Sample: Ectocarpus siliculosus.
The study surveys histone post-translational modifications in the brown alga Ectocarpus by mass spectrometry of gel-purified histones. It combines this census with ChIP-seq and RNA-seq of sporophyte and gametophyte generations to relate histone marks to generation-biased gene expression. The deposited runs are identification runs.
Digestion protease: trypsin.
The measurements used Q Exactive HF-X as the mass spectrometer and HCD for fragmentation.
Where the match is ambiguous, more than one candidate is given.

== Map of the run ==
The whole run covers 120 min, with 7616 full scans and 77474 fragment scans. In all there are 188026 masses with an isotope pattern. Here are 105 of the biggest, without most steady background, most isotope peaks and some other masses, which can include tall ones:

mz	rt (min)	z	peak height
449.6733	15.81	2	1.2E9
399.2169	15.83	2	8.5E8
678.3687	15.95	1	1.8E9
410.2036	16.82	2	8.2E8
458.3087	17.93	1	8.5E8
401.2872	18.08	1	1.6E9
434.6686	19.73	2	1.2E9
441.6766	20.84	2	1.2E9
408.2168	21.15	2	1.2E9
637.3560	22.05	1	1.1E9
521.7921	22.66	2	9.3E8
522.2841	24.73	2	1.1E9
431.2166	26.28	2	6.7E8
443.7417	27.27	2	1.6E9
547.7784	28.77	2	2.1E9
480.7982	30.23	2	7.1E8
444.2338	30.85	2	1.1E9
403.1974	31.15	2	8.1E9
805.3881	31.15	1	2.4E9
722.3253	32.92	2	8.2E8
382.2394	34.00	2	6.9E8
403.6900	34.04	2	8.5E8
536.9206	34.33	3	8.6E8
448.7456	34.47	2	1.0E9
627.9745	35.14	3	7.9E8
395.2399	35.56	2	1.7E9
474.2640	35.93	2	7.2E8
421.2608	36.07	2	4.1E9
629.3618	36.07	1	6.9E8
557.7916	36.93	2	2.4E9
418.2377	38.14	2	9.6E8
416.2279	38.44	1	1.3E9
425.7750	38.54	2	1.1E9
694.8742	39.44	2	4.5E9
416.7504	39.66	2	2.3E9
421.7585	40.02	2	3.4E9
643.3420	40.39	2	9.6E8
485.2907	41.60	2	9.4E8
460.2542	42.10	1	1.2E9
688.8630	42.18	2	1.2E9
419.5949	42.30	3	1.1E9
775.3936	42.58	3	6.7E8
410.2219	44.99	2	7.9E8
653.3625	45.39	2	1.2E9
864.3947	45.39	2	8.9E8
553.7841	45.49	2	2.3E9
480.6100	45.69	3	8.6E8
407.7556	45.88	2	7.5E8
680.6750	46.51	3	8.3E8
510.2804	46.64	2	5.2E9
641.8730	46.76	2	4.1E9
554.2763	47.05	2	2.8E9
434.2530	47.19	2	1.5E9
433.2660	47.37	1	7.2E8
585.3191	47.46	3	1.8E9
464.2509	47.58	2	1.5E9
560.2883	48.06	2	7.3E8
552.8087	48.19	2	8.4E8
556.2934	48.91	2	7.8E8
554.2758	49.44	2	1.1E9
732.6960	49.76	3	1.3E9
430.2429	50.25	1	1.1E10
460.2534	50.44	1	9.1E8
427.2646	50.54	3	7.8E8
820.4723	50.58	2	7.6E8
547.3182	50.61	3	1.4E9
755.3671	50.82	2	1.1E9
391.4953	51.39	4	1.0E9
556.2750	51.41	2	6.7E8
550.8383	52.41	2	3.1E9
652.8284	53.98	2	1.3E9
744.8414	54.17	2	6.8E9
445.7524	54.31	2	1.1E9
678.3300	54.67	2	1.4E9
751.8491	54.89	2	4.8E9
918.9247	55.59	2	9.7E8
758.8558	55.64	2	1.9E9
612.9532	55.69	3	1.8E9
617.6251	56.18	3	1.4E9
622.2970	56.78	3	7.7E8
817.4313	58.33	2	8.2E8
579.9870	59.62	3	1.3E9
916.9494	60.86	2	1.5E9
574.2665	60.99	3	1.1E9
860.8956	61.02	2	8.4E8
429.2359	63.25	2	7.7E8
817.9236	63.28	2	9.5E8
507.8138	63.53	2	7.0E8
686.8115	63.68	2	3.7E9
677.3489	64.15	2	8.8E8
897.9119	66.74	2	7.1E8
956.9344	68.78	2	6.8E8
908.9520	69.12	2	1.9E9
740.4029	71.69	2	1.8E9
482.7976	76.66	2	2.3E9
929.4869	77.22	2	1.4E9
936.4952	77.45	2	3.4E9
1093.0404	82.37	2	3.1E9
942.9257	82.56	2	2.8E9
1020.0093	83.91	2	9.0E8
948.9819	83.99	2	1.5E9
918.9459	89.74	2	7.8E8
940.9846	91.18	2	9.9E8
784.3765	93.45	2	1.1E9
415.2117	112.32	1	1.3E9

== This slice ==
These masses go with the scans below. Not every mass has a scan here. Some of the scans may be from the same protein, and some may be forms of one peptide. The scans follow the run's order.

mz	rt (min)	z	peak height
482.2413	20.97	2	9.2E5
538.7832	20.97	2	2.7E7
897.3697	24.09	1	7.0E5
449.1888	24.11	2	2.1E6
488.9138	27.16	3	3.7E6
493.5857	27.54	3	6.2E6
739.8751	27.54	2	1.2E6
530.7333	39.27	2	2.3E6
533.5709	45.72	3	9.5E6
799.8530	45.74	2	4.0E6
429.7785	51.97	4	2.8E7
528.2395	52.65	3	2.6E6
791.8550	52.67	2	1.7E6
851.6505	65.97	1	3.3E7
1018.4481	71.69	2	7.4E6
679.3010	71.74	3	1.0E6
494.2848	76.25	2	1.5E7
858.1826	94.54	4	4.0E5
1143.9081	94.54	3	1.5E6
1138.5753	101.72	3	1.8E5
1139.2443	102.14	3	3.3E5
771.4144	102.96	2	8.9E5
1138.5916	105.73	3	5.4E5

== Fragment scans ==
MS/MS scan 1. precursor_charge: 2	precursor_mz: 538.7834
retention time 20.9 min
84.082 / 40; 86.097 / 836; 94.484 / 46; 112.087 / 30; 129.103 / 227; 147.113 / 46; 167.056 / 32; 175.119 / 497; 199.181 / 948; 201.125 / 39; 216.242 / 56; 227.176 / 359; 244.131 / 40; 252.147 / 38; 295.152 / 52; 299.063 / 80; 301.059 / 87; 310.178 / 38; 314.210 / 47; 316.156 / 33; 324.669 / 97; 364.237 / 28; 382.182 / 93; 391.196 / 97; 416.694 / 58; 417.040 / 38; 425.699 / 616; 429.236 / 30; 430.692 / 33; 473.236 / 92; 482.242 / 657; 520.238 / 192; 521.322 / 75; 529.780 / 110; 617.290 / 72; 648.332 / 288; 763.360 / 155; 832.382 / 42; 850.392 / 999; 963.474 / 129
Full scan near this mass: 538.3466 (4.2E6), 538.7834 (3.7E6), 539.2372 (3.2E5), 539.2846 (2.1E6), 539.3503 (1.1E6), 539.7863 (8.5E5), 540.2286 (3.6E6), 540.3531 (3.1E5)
Top candidate: ILSDKETDR (prob. 0.99)
Protein: Dihydrolipoyl dehydrogenase (GCSL, D8LBF4)
Peak annotations: 175.119 (y1), 391.196 (y3), 520.238 (y4), 648.332 (y5), 324.669 (y5(2+)), 763.360 (y6), 382.182 (y6(2+)), 850.392 (y7), 425.699 (y7(2+)), 963.474 (y8), 482.242 (y8(2+)), 227.176 (b2), 314.210 (b3), 429.236 (b4), 316.156 (y5-17(2+)), 832.382 (y7-18), 416.694 (y7-18(2+)), 473.236 (y8-18(2+)), 199.181 (a2), 529.780 (precursor-18(2+)), 201.125 (int LS), 244.131 (int DK), 84.082 (imm K-17), 86.097 (imm L/I), 112.087 (imm R-17)

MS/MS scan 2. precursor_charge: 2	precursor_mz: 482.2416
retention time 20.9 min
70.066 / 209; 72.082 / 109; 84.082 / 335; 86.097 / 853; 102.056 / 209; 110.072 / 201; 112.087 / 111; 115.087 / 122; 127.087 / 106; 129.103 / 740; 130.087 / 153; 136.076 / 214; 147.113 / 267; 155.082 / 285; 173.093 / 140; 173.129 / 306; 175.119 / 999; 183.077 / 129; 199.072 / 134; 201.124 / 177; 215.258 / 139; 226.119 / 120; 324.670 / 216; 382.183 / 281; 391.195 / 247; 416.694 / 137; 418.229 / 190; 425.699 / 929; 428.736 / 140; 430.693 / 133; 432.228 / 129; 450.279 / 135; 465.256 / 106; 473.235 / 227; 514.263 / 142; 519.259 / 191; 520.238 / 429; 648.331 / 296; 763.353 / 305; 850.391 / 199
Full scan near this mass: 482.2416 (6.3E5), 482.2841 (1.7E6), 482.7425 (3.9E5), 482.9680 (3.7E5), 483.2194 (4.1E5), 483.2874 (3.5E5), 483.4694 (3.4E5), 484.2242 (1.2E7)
Compared with scan 1, this peptide measures about 113.08 Da lighter. The two peak together, so the shorter may have broken off the longer in the ion source. Shared peaks include scan 1's y3, y4, y5, y5(2+), y6, y6(2+), y7 and y7(2+). Moved by the same mass: scan 1's b3 to 201.124 (b2 here).
Top candidate: LSDKETDR (prob. 0.99)
Protein: Dihydrolipoyl dehydrogenase (GCSL, D8LBF4)
Peak annotations: 175.119 (y1), 391.195 (y3), 520.238 (y4), 648.331 (y5), 324.670 (y5(2+)), 763.353 (y6), 382.183 (y6(2+)), 850.391 (y7), 425.699 (y7(2+)), 201.124 (b2), 416.694 (y7-18(2+)), 173.129 (a2), 473.235 (precursor-18(2+)), 84.082 (imm K-17), 86.097 (imm L/I), 102.056 (imm E), 112.087 (imm R-17)

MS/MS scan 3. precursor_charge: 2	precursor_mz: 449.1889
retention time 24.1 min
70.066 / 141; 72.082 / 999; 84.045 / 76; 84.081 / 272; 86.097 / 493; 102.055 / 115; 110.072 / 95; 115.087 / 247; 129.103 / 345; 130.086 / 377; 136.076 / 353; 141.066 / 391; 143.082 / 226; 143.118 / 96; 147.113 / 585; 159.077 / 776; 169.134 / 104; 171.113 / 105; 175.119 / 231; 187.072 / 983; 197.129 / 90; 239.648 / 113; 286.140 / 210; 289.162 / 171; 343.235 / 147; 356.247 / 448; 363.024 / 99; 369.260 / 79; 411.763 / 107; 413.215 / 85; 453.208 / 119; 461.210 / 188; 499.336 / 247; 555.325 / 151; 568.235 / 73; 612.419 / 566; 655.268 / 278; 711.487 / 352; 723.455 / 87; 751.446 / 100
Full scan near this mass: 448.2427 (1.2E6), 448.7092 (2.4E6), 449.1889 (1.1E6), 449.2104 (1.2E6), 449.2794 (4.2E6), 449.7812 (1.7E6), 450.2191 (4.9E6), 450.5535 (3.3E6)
Top candidate: [+42.0106]-SSGYGDNR (prob. 0.90)
Protein: Uncharacterized protein (Esi_0014_0047, D8LET4)
Peak annotations: 175.119 (y1), 289.162 (y2), 461.210 (y4), 102.055 (a1), 136.076 (imm Y)
Another precursor seems to contribute: GEVLRPVK [z=2] - 147.113 (y1), 187.072 (b2), 286.140 (b3), 343.235 (y3), 499.336 (y4), 555.325 (b5), 612.419 (y5), 711.487 (y6), 751.446 (b7)

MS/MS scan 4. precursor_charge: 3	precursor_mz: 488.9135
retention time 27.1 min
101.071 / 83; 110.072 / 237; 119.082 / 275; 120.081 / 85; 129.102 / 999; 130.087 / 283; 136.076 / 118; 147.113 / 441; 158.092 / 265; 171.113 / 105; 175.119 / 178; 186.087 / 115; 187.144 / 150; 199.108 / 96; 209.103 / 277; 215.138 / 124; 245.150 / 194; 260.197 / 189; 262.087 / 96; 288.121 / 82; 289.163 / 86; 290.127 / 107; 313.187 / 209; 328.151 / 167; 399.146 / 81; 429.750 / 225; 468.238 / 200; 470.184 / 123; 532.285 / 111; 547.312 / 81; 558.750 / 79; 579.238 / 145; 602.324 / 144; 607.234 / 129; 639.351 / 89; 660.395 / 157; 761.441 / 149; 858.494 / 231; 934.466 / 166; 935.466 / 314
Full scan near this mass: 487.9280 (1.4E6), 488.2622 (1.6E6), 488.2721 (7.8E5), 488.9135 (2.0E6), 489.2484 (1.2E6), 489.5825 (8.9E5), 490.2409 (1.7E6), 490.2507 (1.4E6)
Top candidate: TC[+57.0215]HAHPTLSEALK (prob. 0.99)
Protein: Dihydrolipoyl dehydrogenase (GCSL, D8LBF4)
Peak annotations: 147.113 (y1), 260.197 (y2), 547.312 (y5), 660.395 (y6), 761.441 (y7), 858.494 (y8), 429.750 (y8(2+)), 602.324 (y11(2+)), 262.087 (b2), 399.146 (b3), 470.184 (b4), 607.234 (b5), 129.102 (y1-18), 130.087 (y1-17), 558.750 (b10-18(2+)), 288.121 (int SEA), 110.072 (imm H)

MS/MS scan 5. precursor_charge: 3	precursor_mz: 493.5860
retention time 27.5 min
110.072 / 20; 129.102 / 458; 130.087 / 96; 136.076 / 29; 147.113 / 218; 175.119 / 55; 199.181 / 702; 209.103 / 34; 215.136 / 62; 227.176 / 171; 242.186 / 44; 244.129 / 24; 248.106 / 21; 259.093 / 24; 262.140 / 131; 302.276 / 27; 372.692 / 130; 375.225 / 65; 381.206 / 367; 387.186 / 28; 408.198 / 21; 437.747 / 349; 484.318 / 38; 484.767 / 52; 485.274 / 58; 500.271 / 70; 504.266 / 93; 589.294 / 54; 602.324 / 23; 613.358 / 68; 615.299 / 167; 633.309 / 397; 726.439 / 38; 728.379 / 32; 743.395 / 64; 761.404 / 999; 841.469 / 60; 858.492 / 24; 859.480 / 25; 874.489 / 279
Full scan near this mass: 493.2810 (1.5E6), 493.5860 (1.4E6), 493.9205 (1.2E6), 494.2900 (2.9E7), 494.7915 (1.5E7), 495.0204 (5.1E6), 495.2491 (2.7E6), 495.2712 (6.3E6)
Top candidate: TC[+71.0371]HAHPTLSEALK (prob. 0.40)
Protein: Dihydrolipoyl dehydrogenase (GCSL, D8LBF4), if the peptide is right
Peak annotations: 147.113 (y1), 858.492 (y8), 602.324 (y11(2+)), 129.102 (y1-18), 130.087 (y1-17), 242.186 (y2-18), 841.469 (y8-17), 248.106 (a2), 110.072 (imm H)

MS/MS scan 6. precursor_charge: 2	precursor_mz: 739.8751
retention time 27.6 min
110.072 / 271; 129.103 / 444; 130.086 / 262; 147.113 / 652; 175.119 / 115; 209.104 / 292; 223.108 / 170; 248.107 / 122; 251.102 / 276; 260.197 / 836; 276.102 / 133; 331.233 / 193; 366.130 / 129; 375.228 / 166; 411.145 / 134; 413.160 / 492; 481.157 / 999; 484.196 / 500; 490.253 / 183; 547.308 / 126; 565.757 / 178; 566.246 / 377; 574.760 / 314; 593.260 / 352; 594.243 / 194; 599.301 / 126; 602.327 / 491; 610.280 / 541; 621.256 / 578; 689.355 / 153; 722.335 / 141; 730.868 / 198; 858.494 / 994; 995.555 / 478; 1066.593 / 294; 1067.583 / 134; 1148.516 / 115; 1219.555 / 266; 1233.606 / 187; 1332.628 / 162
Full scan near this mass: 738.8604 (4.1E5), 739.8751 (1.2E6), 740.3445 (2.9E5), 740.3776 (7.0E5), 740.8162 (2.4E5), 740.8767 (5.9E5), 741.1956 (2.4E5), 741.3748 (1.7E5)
Compared with scan 4, this peptide measures about 14.02 Da heavier. Shared peaks include that scan's y1, y2, y5, y8 and y11(2+). Moved by the same mass: scan 4's b2 to 276.102, b3 to 413.160, b4 to 484.196, b5 to 621.256.
Top candidate: TC[+71.0371]HAHPTLSEALK (prob. 0.90)
Protein: Dihydrolipoyl dehydrogenase (GCSL, D8LBF4)
Peak annotations: 147.113 (y1), 260.197 (y2), 331.233 (y3), 547.308 (y5), 858.494 (y8), 995.555 (y9), 1066.593 (y10), 602.327 (y11(2+)), 689.355 (y12(2+)), 276.102 (b2), 413.160 (b3), 484.196 (b4), 621.256 (b5), 1148.516 (b10), 574.760 (b10(2+)), 1219.555 (b11), 610.280 (b11(2+)), 1332.628 (b12), 129.103 (y1-18), 130.086 (y1-17), 565.757 (b10-18(2+)), 248.107 (a2), 593.260 (a5), 730.868 (precursor-18(2+)), 209.104 (int HA), 599.301 (int PTLSEA), 110.072 (imm H)

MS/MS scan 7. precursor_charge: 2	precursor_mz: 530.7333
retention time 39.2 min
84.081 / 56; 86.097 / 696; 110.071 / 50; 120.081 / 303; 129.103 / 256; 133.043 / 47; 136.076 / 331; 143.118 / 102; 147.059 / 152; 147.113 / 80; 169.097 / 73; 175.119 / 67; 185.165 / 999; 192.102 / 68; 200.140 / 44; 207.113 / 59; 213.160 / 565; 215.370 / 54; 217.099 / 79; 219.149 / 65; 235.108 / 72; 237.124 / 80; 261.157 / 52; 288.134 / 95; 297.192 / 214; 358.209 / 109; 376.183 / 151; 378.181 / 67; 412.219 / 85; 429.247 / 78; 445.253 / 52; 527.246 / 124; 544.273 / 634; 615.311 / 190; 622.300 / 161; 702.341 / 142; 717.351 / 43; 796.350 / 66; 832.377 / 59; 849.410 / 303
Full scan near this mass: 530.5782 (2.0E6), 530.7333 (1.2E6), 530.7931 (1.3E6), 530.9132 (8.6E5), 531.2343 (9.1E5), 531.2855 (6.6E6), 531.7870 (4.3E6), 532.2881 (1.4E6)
Top candidate: no peptide assigned

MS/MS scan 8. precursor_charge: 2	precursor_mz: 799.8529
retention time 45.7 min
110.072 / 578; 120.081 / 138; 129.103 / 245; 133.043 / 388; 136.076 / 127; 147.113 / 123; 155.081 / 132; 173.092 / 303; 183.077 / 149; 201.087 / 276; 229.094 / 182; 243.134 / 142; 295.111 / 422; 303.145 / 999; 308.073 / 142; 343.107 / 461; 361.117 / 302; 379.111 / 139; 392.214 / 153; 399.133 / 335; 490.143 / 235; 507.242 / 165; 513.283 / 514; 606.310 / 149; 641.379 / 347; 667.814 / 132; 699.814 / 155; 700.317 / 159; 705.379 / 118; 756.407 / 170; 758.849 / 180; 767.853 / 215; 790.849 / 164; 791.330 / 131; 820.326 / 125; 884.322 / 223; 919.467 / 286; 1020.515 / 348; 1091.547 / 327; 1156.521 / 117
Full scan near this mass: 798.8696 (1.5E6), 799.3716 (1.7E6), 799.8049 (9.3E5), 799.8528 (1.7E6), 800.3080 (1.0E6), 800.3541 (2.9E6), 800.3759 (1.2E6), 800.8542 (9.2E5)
Top candidate: EAC[+57.0215]M[+15.9949]ATYDKPIHF (prob. 0.99)
Protein: Dihydrolipoyl dehydrogenase (GCSL, D8LBF4)
Peak annotations: 303.145 (y2), 513.283 (y4), 641.379 (y5), 756.407 (y6), 919.467 (y7), 1020.515 (y8), 1091.547 (y9), 699.814 (y11(2+)), 201.087 (b2), 361.117 (b3), 667.814 (y11-64(2+)), 183.077 (b2-18), 343.107 (b3-18), 490.143 (b4-18), 173.092 (a2), 767.853 (precursor-64(2+)), 790.849 (precursor-18(2+)), 308.073 (int C[+57.0215]M[+15.9949]), 379.111 (int AC[+57.0215]M[+15.9949]), 110.072 (imm H), 120.081 (imm F), 133.043 (imm C(cam)), 136.076 (imm Y), 700.317 (y11(2+) iso1)

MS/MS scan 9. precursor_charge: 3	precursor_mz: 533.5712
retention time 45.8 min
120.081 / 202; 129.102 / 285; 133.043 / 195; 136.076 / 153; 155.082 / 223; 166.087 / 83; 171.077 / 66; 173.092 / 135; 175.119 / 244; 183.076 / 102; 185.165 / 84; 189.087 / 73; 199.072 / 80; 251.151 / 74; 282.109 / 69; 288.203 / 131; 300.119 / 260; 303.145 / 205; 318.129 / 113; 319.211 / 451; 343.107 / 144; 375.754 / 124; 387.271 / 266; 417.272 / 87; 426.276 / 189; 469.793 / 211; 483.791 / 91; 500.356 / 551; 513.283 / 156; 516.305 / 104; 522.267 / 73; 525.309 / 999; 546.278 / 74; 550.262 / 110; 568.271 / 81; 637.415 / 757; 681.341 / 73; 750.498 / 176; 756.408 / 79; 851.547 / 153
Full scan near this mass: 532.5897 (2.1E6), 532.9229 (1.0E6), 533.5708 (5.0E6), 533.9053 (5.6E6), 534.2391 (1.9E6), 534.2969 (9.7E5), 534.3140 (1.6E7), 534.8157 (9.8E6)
The same neutral mass as scan 8, at another charge and at about the same time. Shared peaks include that scan's y2, y4 and y6.
Top candidate: EAC[+57.0215]M[+15.9949]ATYDKPIHF (prob. 0.90)
Protein: Dihydrolipoyl dehydrogenase (GCSL, D8LBF4)
Peak annotations: 166.087 (y1), 303.145 (y2), 513.283 (y4), 756.408 (y6), 546.278 (y9(2+)), 183.076 (b2-18), 343.107 (b3-18), 173.092 (a2), 120.081 (imm F), 133.043 (imm C(cam)), 136.076 (imm Y)

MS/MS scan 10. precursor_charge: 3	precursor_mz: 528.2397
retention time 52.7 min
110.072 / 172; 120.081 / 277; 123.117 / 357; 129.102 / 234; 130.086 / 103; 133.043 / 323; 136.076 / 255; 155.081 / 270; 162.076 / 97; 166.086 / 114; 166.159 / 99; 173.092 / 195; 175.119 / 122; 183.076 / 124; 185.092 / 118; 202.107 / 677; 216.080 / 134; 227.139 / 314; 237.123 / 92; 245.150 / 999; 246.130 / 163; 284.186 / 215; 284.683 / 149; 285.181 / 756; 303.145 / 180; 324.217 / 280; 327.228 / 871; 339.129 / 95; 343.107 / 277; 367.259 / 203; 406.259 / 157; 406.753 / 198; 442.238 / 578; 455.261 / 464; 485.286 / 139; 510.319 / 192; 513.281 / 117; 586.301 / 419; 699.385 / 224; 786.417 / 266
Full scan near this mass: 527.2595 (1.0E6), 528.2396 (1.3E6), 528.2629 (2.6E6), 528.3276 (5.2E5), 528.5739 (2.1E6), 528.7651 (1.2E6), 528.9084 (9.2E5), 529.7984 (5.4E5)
Compared with scan 9, the neutral mass is about 15.99 Da lighter. The peaks in common include that scan's y1, y2 and y4.
Top candidate: EAC[+57.0215]MATYDKPIHF (prob. 0.90)
Protein: Dihydrolipoyl dehydrogenase (GCSL, D8LBF4)
Peak annotations: 166.086 (y1), 303.145 (y2), 513.281 (y4), 183.076 (b2-18), 343.107 (b3-18), 173.092 (a2), 110.072 (imm H), 120.081 (imm F), 133.043 (imm C(cam)), 136.076 (imm Y)

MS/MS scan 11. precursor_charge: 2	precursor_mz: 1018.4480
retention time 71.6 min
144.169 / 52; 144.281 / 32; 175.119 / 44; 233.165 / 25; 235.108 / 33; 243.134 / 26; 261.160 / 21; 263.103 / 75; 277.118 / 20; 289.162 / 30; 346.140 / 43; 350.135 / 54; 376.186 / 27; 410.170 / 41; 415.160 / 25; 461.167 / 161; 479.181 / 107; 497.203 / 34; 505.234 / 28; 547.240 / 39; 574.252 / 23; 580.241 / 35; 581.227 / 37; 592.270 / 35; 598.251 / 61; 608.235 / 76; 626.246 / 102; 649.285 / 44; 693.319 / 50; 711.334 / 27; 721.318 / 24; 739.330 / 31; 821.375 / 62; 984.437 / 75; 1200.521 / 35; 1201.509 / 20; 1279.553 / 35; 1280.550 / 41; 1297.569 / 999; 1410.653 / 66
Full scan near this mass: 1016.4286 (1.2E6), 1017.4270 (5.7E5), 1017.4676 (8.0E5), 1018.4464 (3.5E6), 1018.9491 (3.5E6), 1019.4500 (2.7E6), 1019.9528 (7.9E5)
Top candidate: ESFDFIPSEYGASTSENR (prob. 0.98)
Protein: Uncharacterized protein (Esi_0014_0047, D8LET4)
Peak annotations: 175.119 (y1), 289.162 (y2), 505.234 (y4), 693.319 (y6), 821.375 (y8), 984.437 (y9), 1200.521 (y11), 1297.569 (y12), 649.285 (y12(2+)), 1410.653 (y13), 479.181 (b4), 626.246 (b5), 739.330 (b6), 1279.553 (y12-18), 1280.550 (y12-17), 346.140 (b3-18), 461.167 (b4-18), 608.235 (b5-18), 721.318 (b6-18), 598.251 (a5), 711.334 (a6), 233.165 (int FI-28), 235.108 (int SF), 261.160 (int FI), 263.103 (int FD), 350.135 (int SFD), 376.186 (int DFI), 410.170 (int FDF), 497.203 (int SFDF)

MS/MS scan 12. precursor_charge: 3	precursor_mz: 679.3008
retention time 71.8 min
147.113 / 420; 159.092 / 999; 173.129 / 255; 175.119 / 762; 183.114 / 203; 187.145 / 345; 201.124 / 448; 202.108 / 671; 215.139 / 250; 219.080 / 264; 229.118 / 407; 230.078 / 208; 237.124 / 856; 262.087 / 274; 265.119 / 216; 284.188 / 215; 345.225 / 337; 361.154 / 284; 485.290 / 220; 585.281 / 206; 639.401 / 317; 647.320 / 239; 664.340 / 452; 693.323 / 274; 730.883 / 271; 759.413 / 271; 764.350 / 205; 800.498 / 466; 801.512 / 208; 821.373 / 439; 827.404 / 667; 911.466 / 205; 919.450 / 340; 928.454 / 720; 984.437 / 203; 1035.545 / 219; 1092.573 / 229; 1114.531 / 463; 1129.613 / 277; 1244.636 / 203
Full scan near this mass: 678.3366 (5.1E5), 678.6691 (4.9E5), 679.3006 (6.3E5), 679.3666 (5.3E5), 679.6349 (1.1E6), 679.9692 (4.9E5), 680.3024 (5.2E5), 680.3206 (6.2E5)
The same neutral mass as scan 11, at another charge and at about the same time. Shared peaks include that scan's y1, y6, y8 and y9.
Top candidate: ESFDFIPSEYGASTSENR (prob. 0.90)
Protein: Uncharacterized protein (Esi_0014_0047, D8LET4)
Peak annotations: 175.119 (y1), 693.323 (y6), 764.350 (y7), 821.373 (y8), 984.437 (y9)

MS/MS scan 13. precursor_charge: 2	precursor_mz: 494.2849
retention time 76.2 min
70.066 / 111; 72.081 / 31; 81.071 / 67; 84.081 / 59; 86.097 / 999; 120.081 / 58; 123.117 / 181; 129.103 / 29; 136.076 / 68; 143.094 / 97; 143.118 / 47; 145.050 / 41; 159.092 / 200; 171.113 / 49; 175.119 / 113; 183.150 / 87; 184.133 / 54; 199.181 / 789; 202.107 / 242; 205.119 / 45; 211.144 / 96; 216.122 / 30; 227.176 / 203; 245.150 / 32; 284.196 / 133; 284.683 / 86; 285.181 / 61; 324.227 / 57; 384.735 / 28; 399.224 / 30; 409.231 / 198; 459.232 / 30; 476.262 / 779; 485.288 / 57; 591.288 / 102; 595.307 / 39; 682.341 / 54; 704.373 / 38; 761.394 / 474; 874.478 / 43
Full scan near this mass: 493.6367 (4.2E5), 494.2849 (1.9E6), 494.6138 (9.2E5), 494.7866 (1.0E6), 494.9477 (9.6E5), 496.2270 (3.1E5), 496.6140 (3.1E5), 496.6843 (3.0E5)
Top candidate: LLGLDPFGR (prob. 0.99)
Protein: Uncharacterized protein (Esi_0014_0047, D8LET4)
Peak annotations: 175.119 (y1), 476.262 (y4), 591.288 (y5), 704.373 (y6), 761.394 (y7), 874.478 (y8), 227.176 (b2), 284.196 (b3), 459.232 (y4-17), 199.181 (a2), 143.118 (int LG-28), 171.113 (int LG), 399.224 (int LGLD), 70.066 (imm P), 86.097 (imm L/I), 120.081 (imm F)
Another precursor seems to contribute: LPLLYSLSWPHR [z=3] - 211.144 (b2), 324.227 (b3), 409.231 (y3), 595.307 (y4), 682.341 (y5)

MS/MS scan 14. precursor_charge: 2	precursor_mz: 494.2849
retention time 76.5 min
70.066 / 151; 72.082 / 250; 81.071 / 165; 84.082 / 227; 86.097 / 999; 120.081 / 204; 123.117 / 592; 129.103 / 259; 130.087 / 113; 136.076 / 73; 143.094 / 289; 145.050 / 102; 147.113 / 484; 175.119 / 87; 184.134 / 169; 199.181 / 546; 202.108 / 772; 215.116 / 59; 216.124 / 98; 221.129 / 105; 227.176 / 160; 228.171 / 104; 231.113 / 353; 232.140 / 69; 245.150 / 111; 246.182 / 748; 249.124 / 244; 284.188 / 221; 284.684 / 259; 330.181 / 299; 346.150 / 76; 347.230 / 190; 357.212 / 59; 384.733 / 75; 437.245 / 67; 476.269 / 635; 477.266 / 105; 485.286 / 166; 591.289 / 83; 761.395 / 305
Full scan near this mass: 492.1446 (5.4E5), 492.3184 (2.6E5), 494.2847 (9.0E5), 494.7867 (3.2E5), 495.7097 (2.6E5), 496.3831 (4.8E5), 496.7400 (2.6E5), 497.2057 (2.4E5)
Same precursor as scan 13 and at about the same time. The peaks in common include scan 13's b2, y1, y5 and y7.
Top candidate: LLGLDPFGR (prob. 0.99)
Protein: Uncharacterized protein (Esi_0014_0047, D8LET4)
Peak annotations: 175.119 (y1), 232.140 (y2), 591.289 (y5), 761.395 (y7), 227.176 (b2), 215.116 (y2-17), 199.181 (a2), 70.066 (imm P), 86.097 (imm L/I), 120.081 (imm F)

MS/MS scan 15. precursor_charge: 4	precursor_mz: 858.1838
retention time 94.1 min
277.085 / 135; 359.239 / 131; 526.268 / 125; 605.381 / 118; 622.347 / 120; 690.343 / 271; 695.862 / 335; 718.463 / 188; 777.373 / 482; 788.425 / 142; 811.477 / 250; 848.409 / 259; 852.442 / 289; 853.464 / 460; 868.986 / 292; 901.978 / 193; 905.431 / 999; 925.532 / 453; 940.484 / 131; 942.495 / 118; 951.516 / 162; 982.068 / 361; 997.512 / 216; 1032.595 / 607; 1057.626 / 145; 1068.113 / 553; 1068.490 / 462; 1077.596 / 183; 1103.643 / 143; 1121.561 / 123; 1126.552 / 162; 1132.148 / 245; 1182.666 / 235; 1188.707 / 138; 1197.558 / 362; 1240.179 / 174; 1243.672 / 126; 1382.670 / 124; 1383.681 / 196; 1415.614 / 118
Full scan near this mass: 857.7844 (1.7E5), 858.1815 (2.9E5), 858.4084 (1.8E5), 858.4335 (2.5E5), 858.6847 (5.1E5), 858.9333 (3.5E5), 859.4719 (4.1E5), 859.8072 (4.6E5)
Top candidate: ILGAHILGPNAGEM[+15.9949]IAEVVLAM[+15.9949]EYGASSEDIAR (prob. 0.99)
Protein: Dihydrolipoyl dehydrogenase (GCSL, D8LBF4)
Peak annotations: 359.239 (y3), 690.343 (y6), 777.373 (y7), 848.409 (y8), 905.431 (y9), 1068.490 (y10), 1197.558 (y11), 1415.614 (y13), 605.381 (b6), 718.463 (b7), 1057.626 (b11), 1243.672 (b13), 622.347 (b13(2+)), 695.862 (b14(2+)), 852.442 (b17(2+)), 901.978 (b18(2+)), 951.516 (b19(2+)), 942.495 (b19-18(2+)), 277.085 (int EM[+15.9949])

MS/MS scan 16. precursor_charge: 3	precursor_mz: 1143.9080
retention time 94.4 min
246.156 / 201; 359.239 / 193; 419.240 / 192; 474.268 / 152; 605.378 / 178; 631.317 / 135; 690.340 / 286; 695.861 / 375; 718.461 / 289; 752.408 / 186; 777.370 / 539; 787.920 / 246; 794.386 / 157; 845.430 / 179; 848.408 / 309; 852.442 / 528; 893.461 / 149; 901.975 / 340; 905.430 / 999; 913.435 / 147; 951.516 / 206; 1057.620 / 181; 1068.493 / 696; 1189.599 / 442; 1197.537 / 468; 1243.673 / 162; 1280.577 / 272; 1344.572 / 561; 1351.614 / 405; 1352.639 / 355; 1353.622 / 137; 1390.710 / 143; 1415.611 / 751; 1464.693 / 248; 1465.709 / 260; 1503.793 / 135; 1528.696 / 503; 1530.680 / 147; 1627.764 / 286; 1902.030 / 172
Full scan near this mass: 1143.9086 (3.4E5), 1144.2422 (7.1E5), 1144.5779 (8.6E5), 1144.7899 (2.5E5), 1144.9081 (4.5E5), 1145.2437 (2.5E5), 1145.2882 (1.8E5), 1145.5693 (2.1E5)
Same neutral mass as scan 15, in a different charge state and at about the same time. Recurring here: scan 15's y3, y6, y7, y8, y9, y10, y11 and y13.
Top candidate: ILGAHILGPNAGEM[+15.9949]IAEVVLAM[+15.9949]EYGASSEDIAR (prob. 0.99)
Protein: Dihydrolipoyl dehydrogenase (GCSL, D8LBF4)
Peak annotations: 246.156 (y2), 359.239 (y3), 474.268 (y4), 690.340 (y6), 777.370 (y7), 848.408 (y8), 905.430 (y9), 1068.493 (y10), 1197.537 (y11), 1344.572 (y12), 1415.611 (y13), 1528.696 (y14), 1627.764 (y15), 605.378 (b6), 718.461 (b7), 1057.620 (b11), 1243.673 (b13), 1390.710 (b14), 695.861 (b14(2+)), 1503.793 (b15), 752.408 (b15(2+)), 787.920 (b16(2+)), 852.442 (b17(2+)), 901.975 (b18(2+)), 1902.030 (b19), 951.516 (b19(2+)), 1280.577 (y12-64), 1351.614 (y13-64), 1464.693 (y14-64), 893.461 (b18-17(2+))

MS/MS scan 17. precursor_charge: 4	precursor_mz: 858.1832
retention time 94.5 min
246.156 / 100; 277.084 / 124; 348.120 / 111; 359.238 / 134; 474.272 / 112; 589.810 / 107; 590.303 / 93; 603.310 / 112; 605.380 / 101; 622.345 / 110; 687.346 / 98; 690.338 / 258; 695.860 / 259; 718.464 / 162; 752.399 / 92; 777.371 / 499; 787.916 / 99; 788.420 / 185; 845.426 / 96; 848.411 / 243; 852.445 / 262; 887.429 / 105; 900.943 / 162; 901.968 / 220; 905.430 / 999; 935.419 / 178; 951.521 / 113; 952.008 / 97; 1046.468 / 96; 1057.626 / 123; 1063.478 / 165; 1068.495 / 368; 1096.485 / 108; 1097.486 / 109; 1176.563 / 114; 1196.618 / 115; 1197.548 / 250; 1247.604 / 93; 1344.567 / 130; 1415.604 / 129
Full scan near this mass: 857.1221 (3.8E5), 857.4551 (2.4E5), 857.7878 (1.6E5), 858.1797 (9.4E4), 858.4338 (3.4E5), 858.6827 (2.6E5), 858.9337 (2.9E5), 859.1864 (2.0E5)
The same neutral mass as scan 16, in a different charge state and at about the same time. Shared peaks include that scan's y6, y7, y8, y9, y10, y11, y12 and y13.
Top candidate: ILGAHILGPNAGEM[+15.9949]IAEVVLAM[+15.9949]EYGASSEDIAR (prob. 0.99)
Protein: Dihydrolipoyl dehydrogenase (GCSL, D8LBF4)
Peak annotations: 246.156 (y2), 359.238 (y3), 474.272 (y4), 603.310 (y5), 690.338 (y6), 777.371 (y7), 848.411 (y8), 905.430 (y9), 1068.495 (y10), 1197.548 (y11), 1344.567 (y12), 1415.604 (y13), 605.380 (b6), 718.464 (b7), 1057.626 (b11), 622.345 (b13(2+)), 695.860 (b14(2+)), 752.399 (b15(2+)), 787.916 (b16(2+)), 852.445 (b17(2+)), 901.968 (b18(2+)), 951.521 (b19(2+)), 887.429 (y9-18), 687.346 (b14-17(2+)), 277.084 (int EM[+15.9949]), 348.120 (int AM[+15.9949]E), 788.420 (b16(2+) iso1)

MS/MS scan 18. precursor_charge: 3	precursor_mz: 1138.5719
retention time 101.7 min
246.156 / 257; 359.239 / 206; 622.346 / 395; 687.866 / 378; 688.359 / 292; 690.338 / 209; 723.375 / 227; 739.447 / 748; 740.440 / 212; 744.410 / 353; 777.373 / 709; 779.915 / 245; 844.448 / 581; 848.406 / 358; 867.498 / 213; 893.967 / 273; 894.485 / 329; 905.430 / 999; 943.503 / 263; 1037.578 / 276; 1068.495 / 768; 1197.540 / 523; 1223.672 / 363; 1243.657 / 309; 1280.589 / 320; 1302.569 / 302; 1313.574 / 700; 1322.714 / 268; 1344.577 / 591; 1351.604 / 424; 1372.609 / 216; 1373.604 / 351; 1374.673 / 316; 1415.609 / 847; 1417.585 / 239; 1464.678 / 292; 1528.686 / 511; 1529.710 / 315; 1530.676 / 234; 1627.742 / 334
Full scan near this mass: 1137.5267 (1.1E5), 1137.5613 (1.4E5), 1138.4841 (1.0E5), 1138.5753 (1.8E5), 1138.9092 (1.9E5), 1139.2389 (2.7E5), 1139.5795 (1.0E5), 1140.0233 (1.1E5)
Compared with scan 16, this peptide measures about 16.01 Da lighter. Recurring here: scan 16's y8, y9, y10, y11, y12, y13, y14 and y15. Moved by the same mass, divided by the ion's charge: that scan's b14(2+) to 687.866, b15(2+) to 744.410, b16(2+) to 779.915, b17(2+) to 844.448, b18(2+) to 893.967.
Top candidate: ILGAHILGPNAGEMIAEVVLAM[+15.9949]EYGASSEDIAR (prob. 0.99)
Protein: Dihydrolipoyl dehydrogenase (GCSL, D8LBF4)
Peak annotations: 246.156 (y2), 359.239 (y3), 690.338 (y6), 777.373 (y7), 848.406 (y8), 905.430 (y9), 1068.495 (y10), 1197.540 (y11), 1344.577 (y12), 1415.609 (y13), 1528.686 (y14), 1627.742 (y15), 1243.657 (b13), 622.346 (b13(2+)), 687.866 (b14(2+)), 744.410 (b15(2+)), 779.915 (b16(2+)), 844.448 (b17(2+)), 893.967 (b18(2+)), 943.503 (b19(2+)), 1351.604 (y13-64)

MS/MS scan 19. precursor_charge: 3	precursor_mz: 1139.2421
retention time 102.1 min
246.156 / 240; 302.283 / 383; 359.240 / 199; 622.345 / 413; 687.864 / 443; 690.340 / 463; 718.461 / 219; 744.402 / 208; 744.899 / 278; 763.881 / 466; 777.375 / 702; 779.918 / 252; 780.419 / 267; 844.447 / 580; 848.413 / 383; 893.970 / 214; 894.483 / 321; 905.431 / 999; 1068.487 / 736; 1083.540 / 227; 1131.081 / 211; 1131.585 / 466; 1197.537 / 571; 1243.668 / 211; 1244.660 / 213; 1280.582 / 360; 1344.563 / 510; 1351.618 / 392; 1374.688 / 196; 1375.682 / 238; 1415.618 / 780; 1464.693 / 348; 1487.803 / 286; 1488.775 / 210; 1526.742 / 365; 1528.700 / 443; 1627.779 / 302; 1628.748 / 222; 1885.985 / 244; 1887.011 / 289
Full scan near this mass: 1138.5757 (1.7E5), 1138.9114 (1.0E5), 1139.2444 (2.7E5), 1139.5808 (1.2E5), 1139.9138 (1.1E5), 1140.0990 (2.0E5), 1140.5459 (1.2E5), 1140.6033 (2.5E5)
Top candidate: ILGAHILGPNAGEMIAEVVLAM[+15.9949]EYGASSEDIAR via the M+2 peak (prob. 0.99)
Protein: Dihydrolipoyl dehydrogenase (GCSL, D8LBF4)
Peak annotations: 246.156 (y2), 359.240 (y3), 690.340 (y6), 777.375 (y7), 848.413 (y8), 905.431 (y9), 1068.487 (y10), 1197.537 (y11), 1344.563 (y12), 1415.618 (y13), 1528.700 (y14), 1627.779 (y15), 718.461 (b7), 1243.668 (b13), 622.345 (b13(2+)), 687.864 (b14(2+)), 1487.803 (b15), 744.402 (b15(2+)), 779.918 (b16(2+)), 844.447 (b17(2+)), 893.970 (b18(2+)), 1885.985 (b19), 1280.582 (y12-64), 1351.618 (y13-64), 1464.693 (y14-64), 744.899 (b15(2+) iso1), 780.419 (b16(2+) iso1)

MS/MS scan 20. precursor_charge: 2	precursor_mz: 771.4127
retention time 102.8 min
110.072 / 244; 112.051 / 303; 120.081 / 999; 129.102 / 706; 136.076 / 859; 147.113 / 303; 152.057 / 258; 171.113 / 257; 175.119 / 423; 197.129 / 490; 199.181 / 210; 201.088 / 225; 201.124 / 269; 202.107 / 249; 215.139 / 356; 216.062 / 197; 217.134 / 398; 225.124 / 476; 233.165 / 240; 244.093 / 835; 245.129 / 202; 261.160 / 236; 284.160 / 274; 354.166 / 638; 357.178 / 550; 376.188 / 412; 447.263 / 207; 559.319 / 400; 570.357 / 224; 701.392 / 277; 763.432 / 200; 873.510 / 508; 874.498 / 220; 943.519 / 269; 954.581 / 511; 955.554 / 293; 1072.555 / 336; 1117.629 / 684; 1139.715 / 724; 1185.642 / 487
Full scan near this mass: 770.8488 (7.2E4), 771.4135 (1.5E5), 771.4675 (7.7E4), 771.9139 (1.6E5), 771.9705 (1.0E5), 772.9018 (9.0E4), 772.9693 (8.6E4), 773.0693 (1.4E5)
Top candidate: DQILEEIADVAGLR (prob. 0.90)
Protein: Uncharacterized protein (Esi_0133_0053, D7FJE8)
Peak annotations: 175.119 (y1), 701.392 (y7), 943.519 (y9), 1072.555 (y10), 1185.642 (y11), 244.093 (b2), 357.178 (b3)

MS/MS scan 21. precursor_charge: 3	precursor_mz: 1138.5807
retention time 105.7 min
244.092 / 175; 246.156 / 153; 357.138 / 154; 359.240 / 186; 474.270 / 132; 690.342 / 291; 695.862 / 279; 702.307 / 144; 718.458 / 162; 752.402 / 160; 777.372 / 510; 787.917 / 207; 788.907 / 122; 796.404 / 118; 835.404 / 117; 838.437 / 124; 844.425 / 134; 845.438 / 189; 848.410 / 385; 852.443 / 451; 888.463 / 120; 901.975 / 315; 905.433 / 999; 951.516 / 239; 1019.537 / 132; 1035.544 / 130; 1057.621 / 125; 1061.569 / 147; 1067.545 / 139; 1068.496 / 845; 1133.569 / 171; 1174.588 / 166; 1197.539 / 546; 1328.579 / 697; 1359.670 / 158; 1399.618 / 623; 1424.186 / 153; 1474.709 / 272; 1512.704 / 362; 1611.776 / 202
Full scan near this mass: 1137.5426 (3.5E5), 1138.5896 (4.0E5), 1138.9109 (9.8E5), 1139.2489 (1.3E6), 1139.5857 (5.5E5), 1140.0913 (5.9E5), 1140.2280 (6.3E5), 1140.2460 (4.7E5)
Same precursor as scan 18, but 4 min later. A modification may sit on another residue here, which would move the fragments between the two sites. Shared peaks include that scan's y2, y3, y6, y7, y8, y9, y10 and y11.
Top candidate: ILGAHILGPNAGEM[+15.9949]IAEVVLAMEYGASSEDIAR (prob. 0.90)
Protein: Dihydrolipoyl dehydrogenase (GCSL, D8LBF4)
Peak annotations: 246.156 (y2), 359.240 (y3), 474.270 (y4), 690.342 (y6), 777.372 (y7), 848.410 (y8), 905.433 (y9), 1068.496 (y10), 1197.539 (y11), 1328.579 (y12), 1399.618 (y13), 1512.704 (y14), 1611.776 (y15), 718.458 (b7), 1057.621 (b11), 695.862 (b14(2+)), 752.402 (b15(2+)), 787.917 (b16(2+)), 852.443 (b17(2+)), 901.975 (b18(2+)), 951.516 (b19(2+))

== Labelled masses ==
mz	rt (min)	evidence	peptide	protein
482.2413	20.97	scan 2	LSDKETDR	GCSL
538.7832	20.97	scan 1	ILSDKETDR	GCSL
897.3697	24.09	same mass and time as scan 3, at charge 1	[+42.0106]-SSGYGDNR	Uncharacterized protein (D8LET4)
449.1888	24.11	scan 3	[+42.0106]-SSGYGDNR	Uncharacterized protein (D8LET4)
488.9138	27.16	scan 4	TC[+57.0215]HAHPTLSEALK	GCSL
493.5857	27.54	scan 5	TC[+71.0371]HAHPTLSEALK (only a guess)	GCSL, if the peptide is right
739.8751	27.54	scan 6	TC[+71.0371]HAHPTLSEALK	GCSL
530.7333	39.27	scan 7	unknown	-
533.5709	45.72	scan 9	EAC[+57.0215]M[+15.9949]ATYDKPIHF	GCSL
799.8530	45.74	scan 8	EAC[+57.0215]M[+15.9949]ATYDKPIHF	GCSL
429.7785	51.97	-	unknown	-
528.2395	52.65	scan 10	EAC[+57.0215]MATYDKPIHF	GCSL
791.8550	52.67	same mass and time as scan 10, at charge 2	EAC[+57.0215]MATYDKPIHF	GCSL
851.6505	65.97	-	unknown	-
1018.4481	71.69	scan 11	ESFDFIPSEYGASTSENR	Uncharacterized protein (D8LET4)
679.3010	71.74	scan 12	ESFDFIPSEYGASTSENR	Uncharacterized protein (D8LET4)
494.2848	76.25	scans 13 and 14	LLGLDPFGR	Uncharacterized protein (D8LET4)
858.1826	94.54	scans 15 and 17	ILGAHILGPNAGEM[+15.9949]IAEVVLAM[+15.9949]EYGASSEDIAR	GCSL
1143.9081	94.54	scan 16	ILGAHILGPNAGEM[+15.9949]IAEVVLAM[+15.9949]EYGASSEDIAR	GCSL
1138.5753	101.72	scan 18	ILGAHILGPNAGEMIAEVVLAM[+15.9949]EYGASSEDIAR	GCSL
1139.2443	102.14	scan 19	ILGAHILGPNAGEMIAEVVLAM[+15.9949]EYGASSEDIAR via the M+2 peak	GCSL
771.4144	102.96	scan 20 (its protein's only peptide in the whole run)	DQILEEIADVAGLR	Uncharacterized protein (D7FJE8) (rests on one peptide)
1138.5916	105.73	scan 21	ILGAHILGPNAGEM[+15.9949]IAEVVLAMEYGASSEDIAR	GCSL

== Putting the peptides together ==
- Scans 1, 2, 4, 6, 8, 9, 10, 15, 16, 17, 18, 19 and 21: 5 peptides of Dihydrolipoyl dehydrogenase (GCSL, D8LBF4). These scans cover residues 435-502 of its 502 residues. Scan 5 may belong here too.
- Scans 3, 11, 12, 13 and 14: 3 peptides of Uncharacterized protein (Esi_0014_0047, D8LET4). These scans cover residues 2-18 and 127-144 of its 383 residues.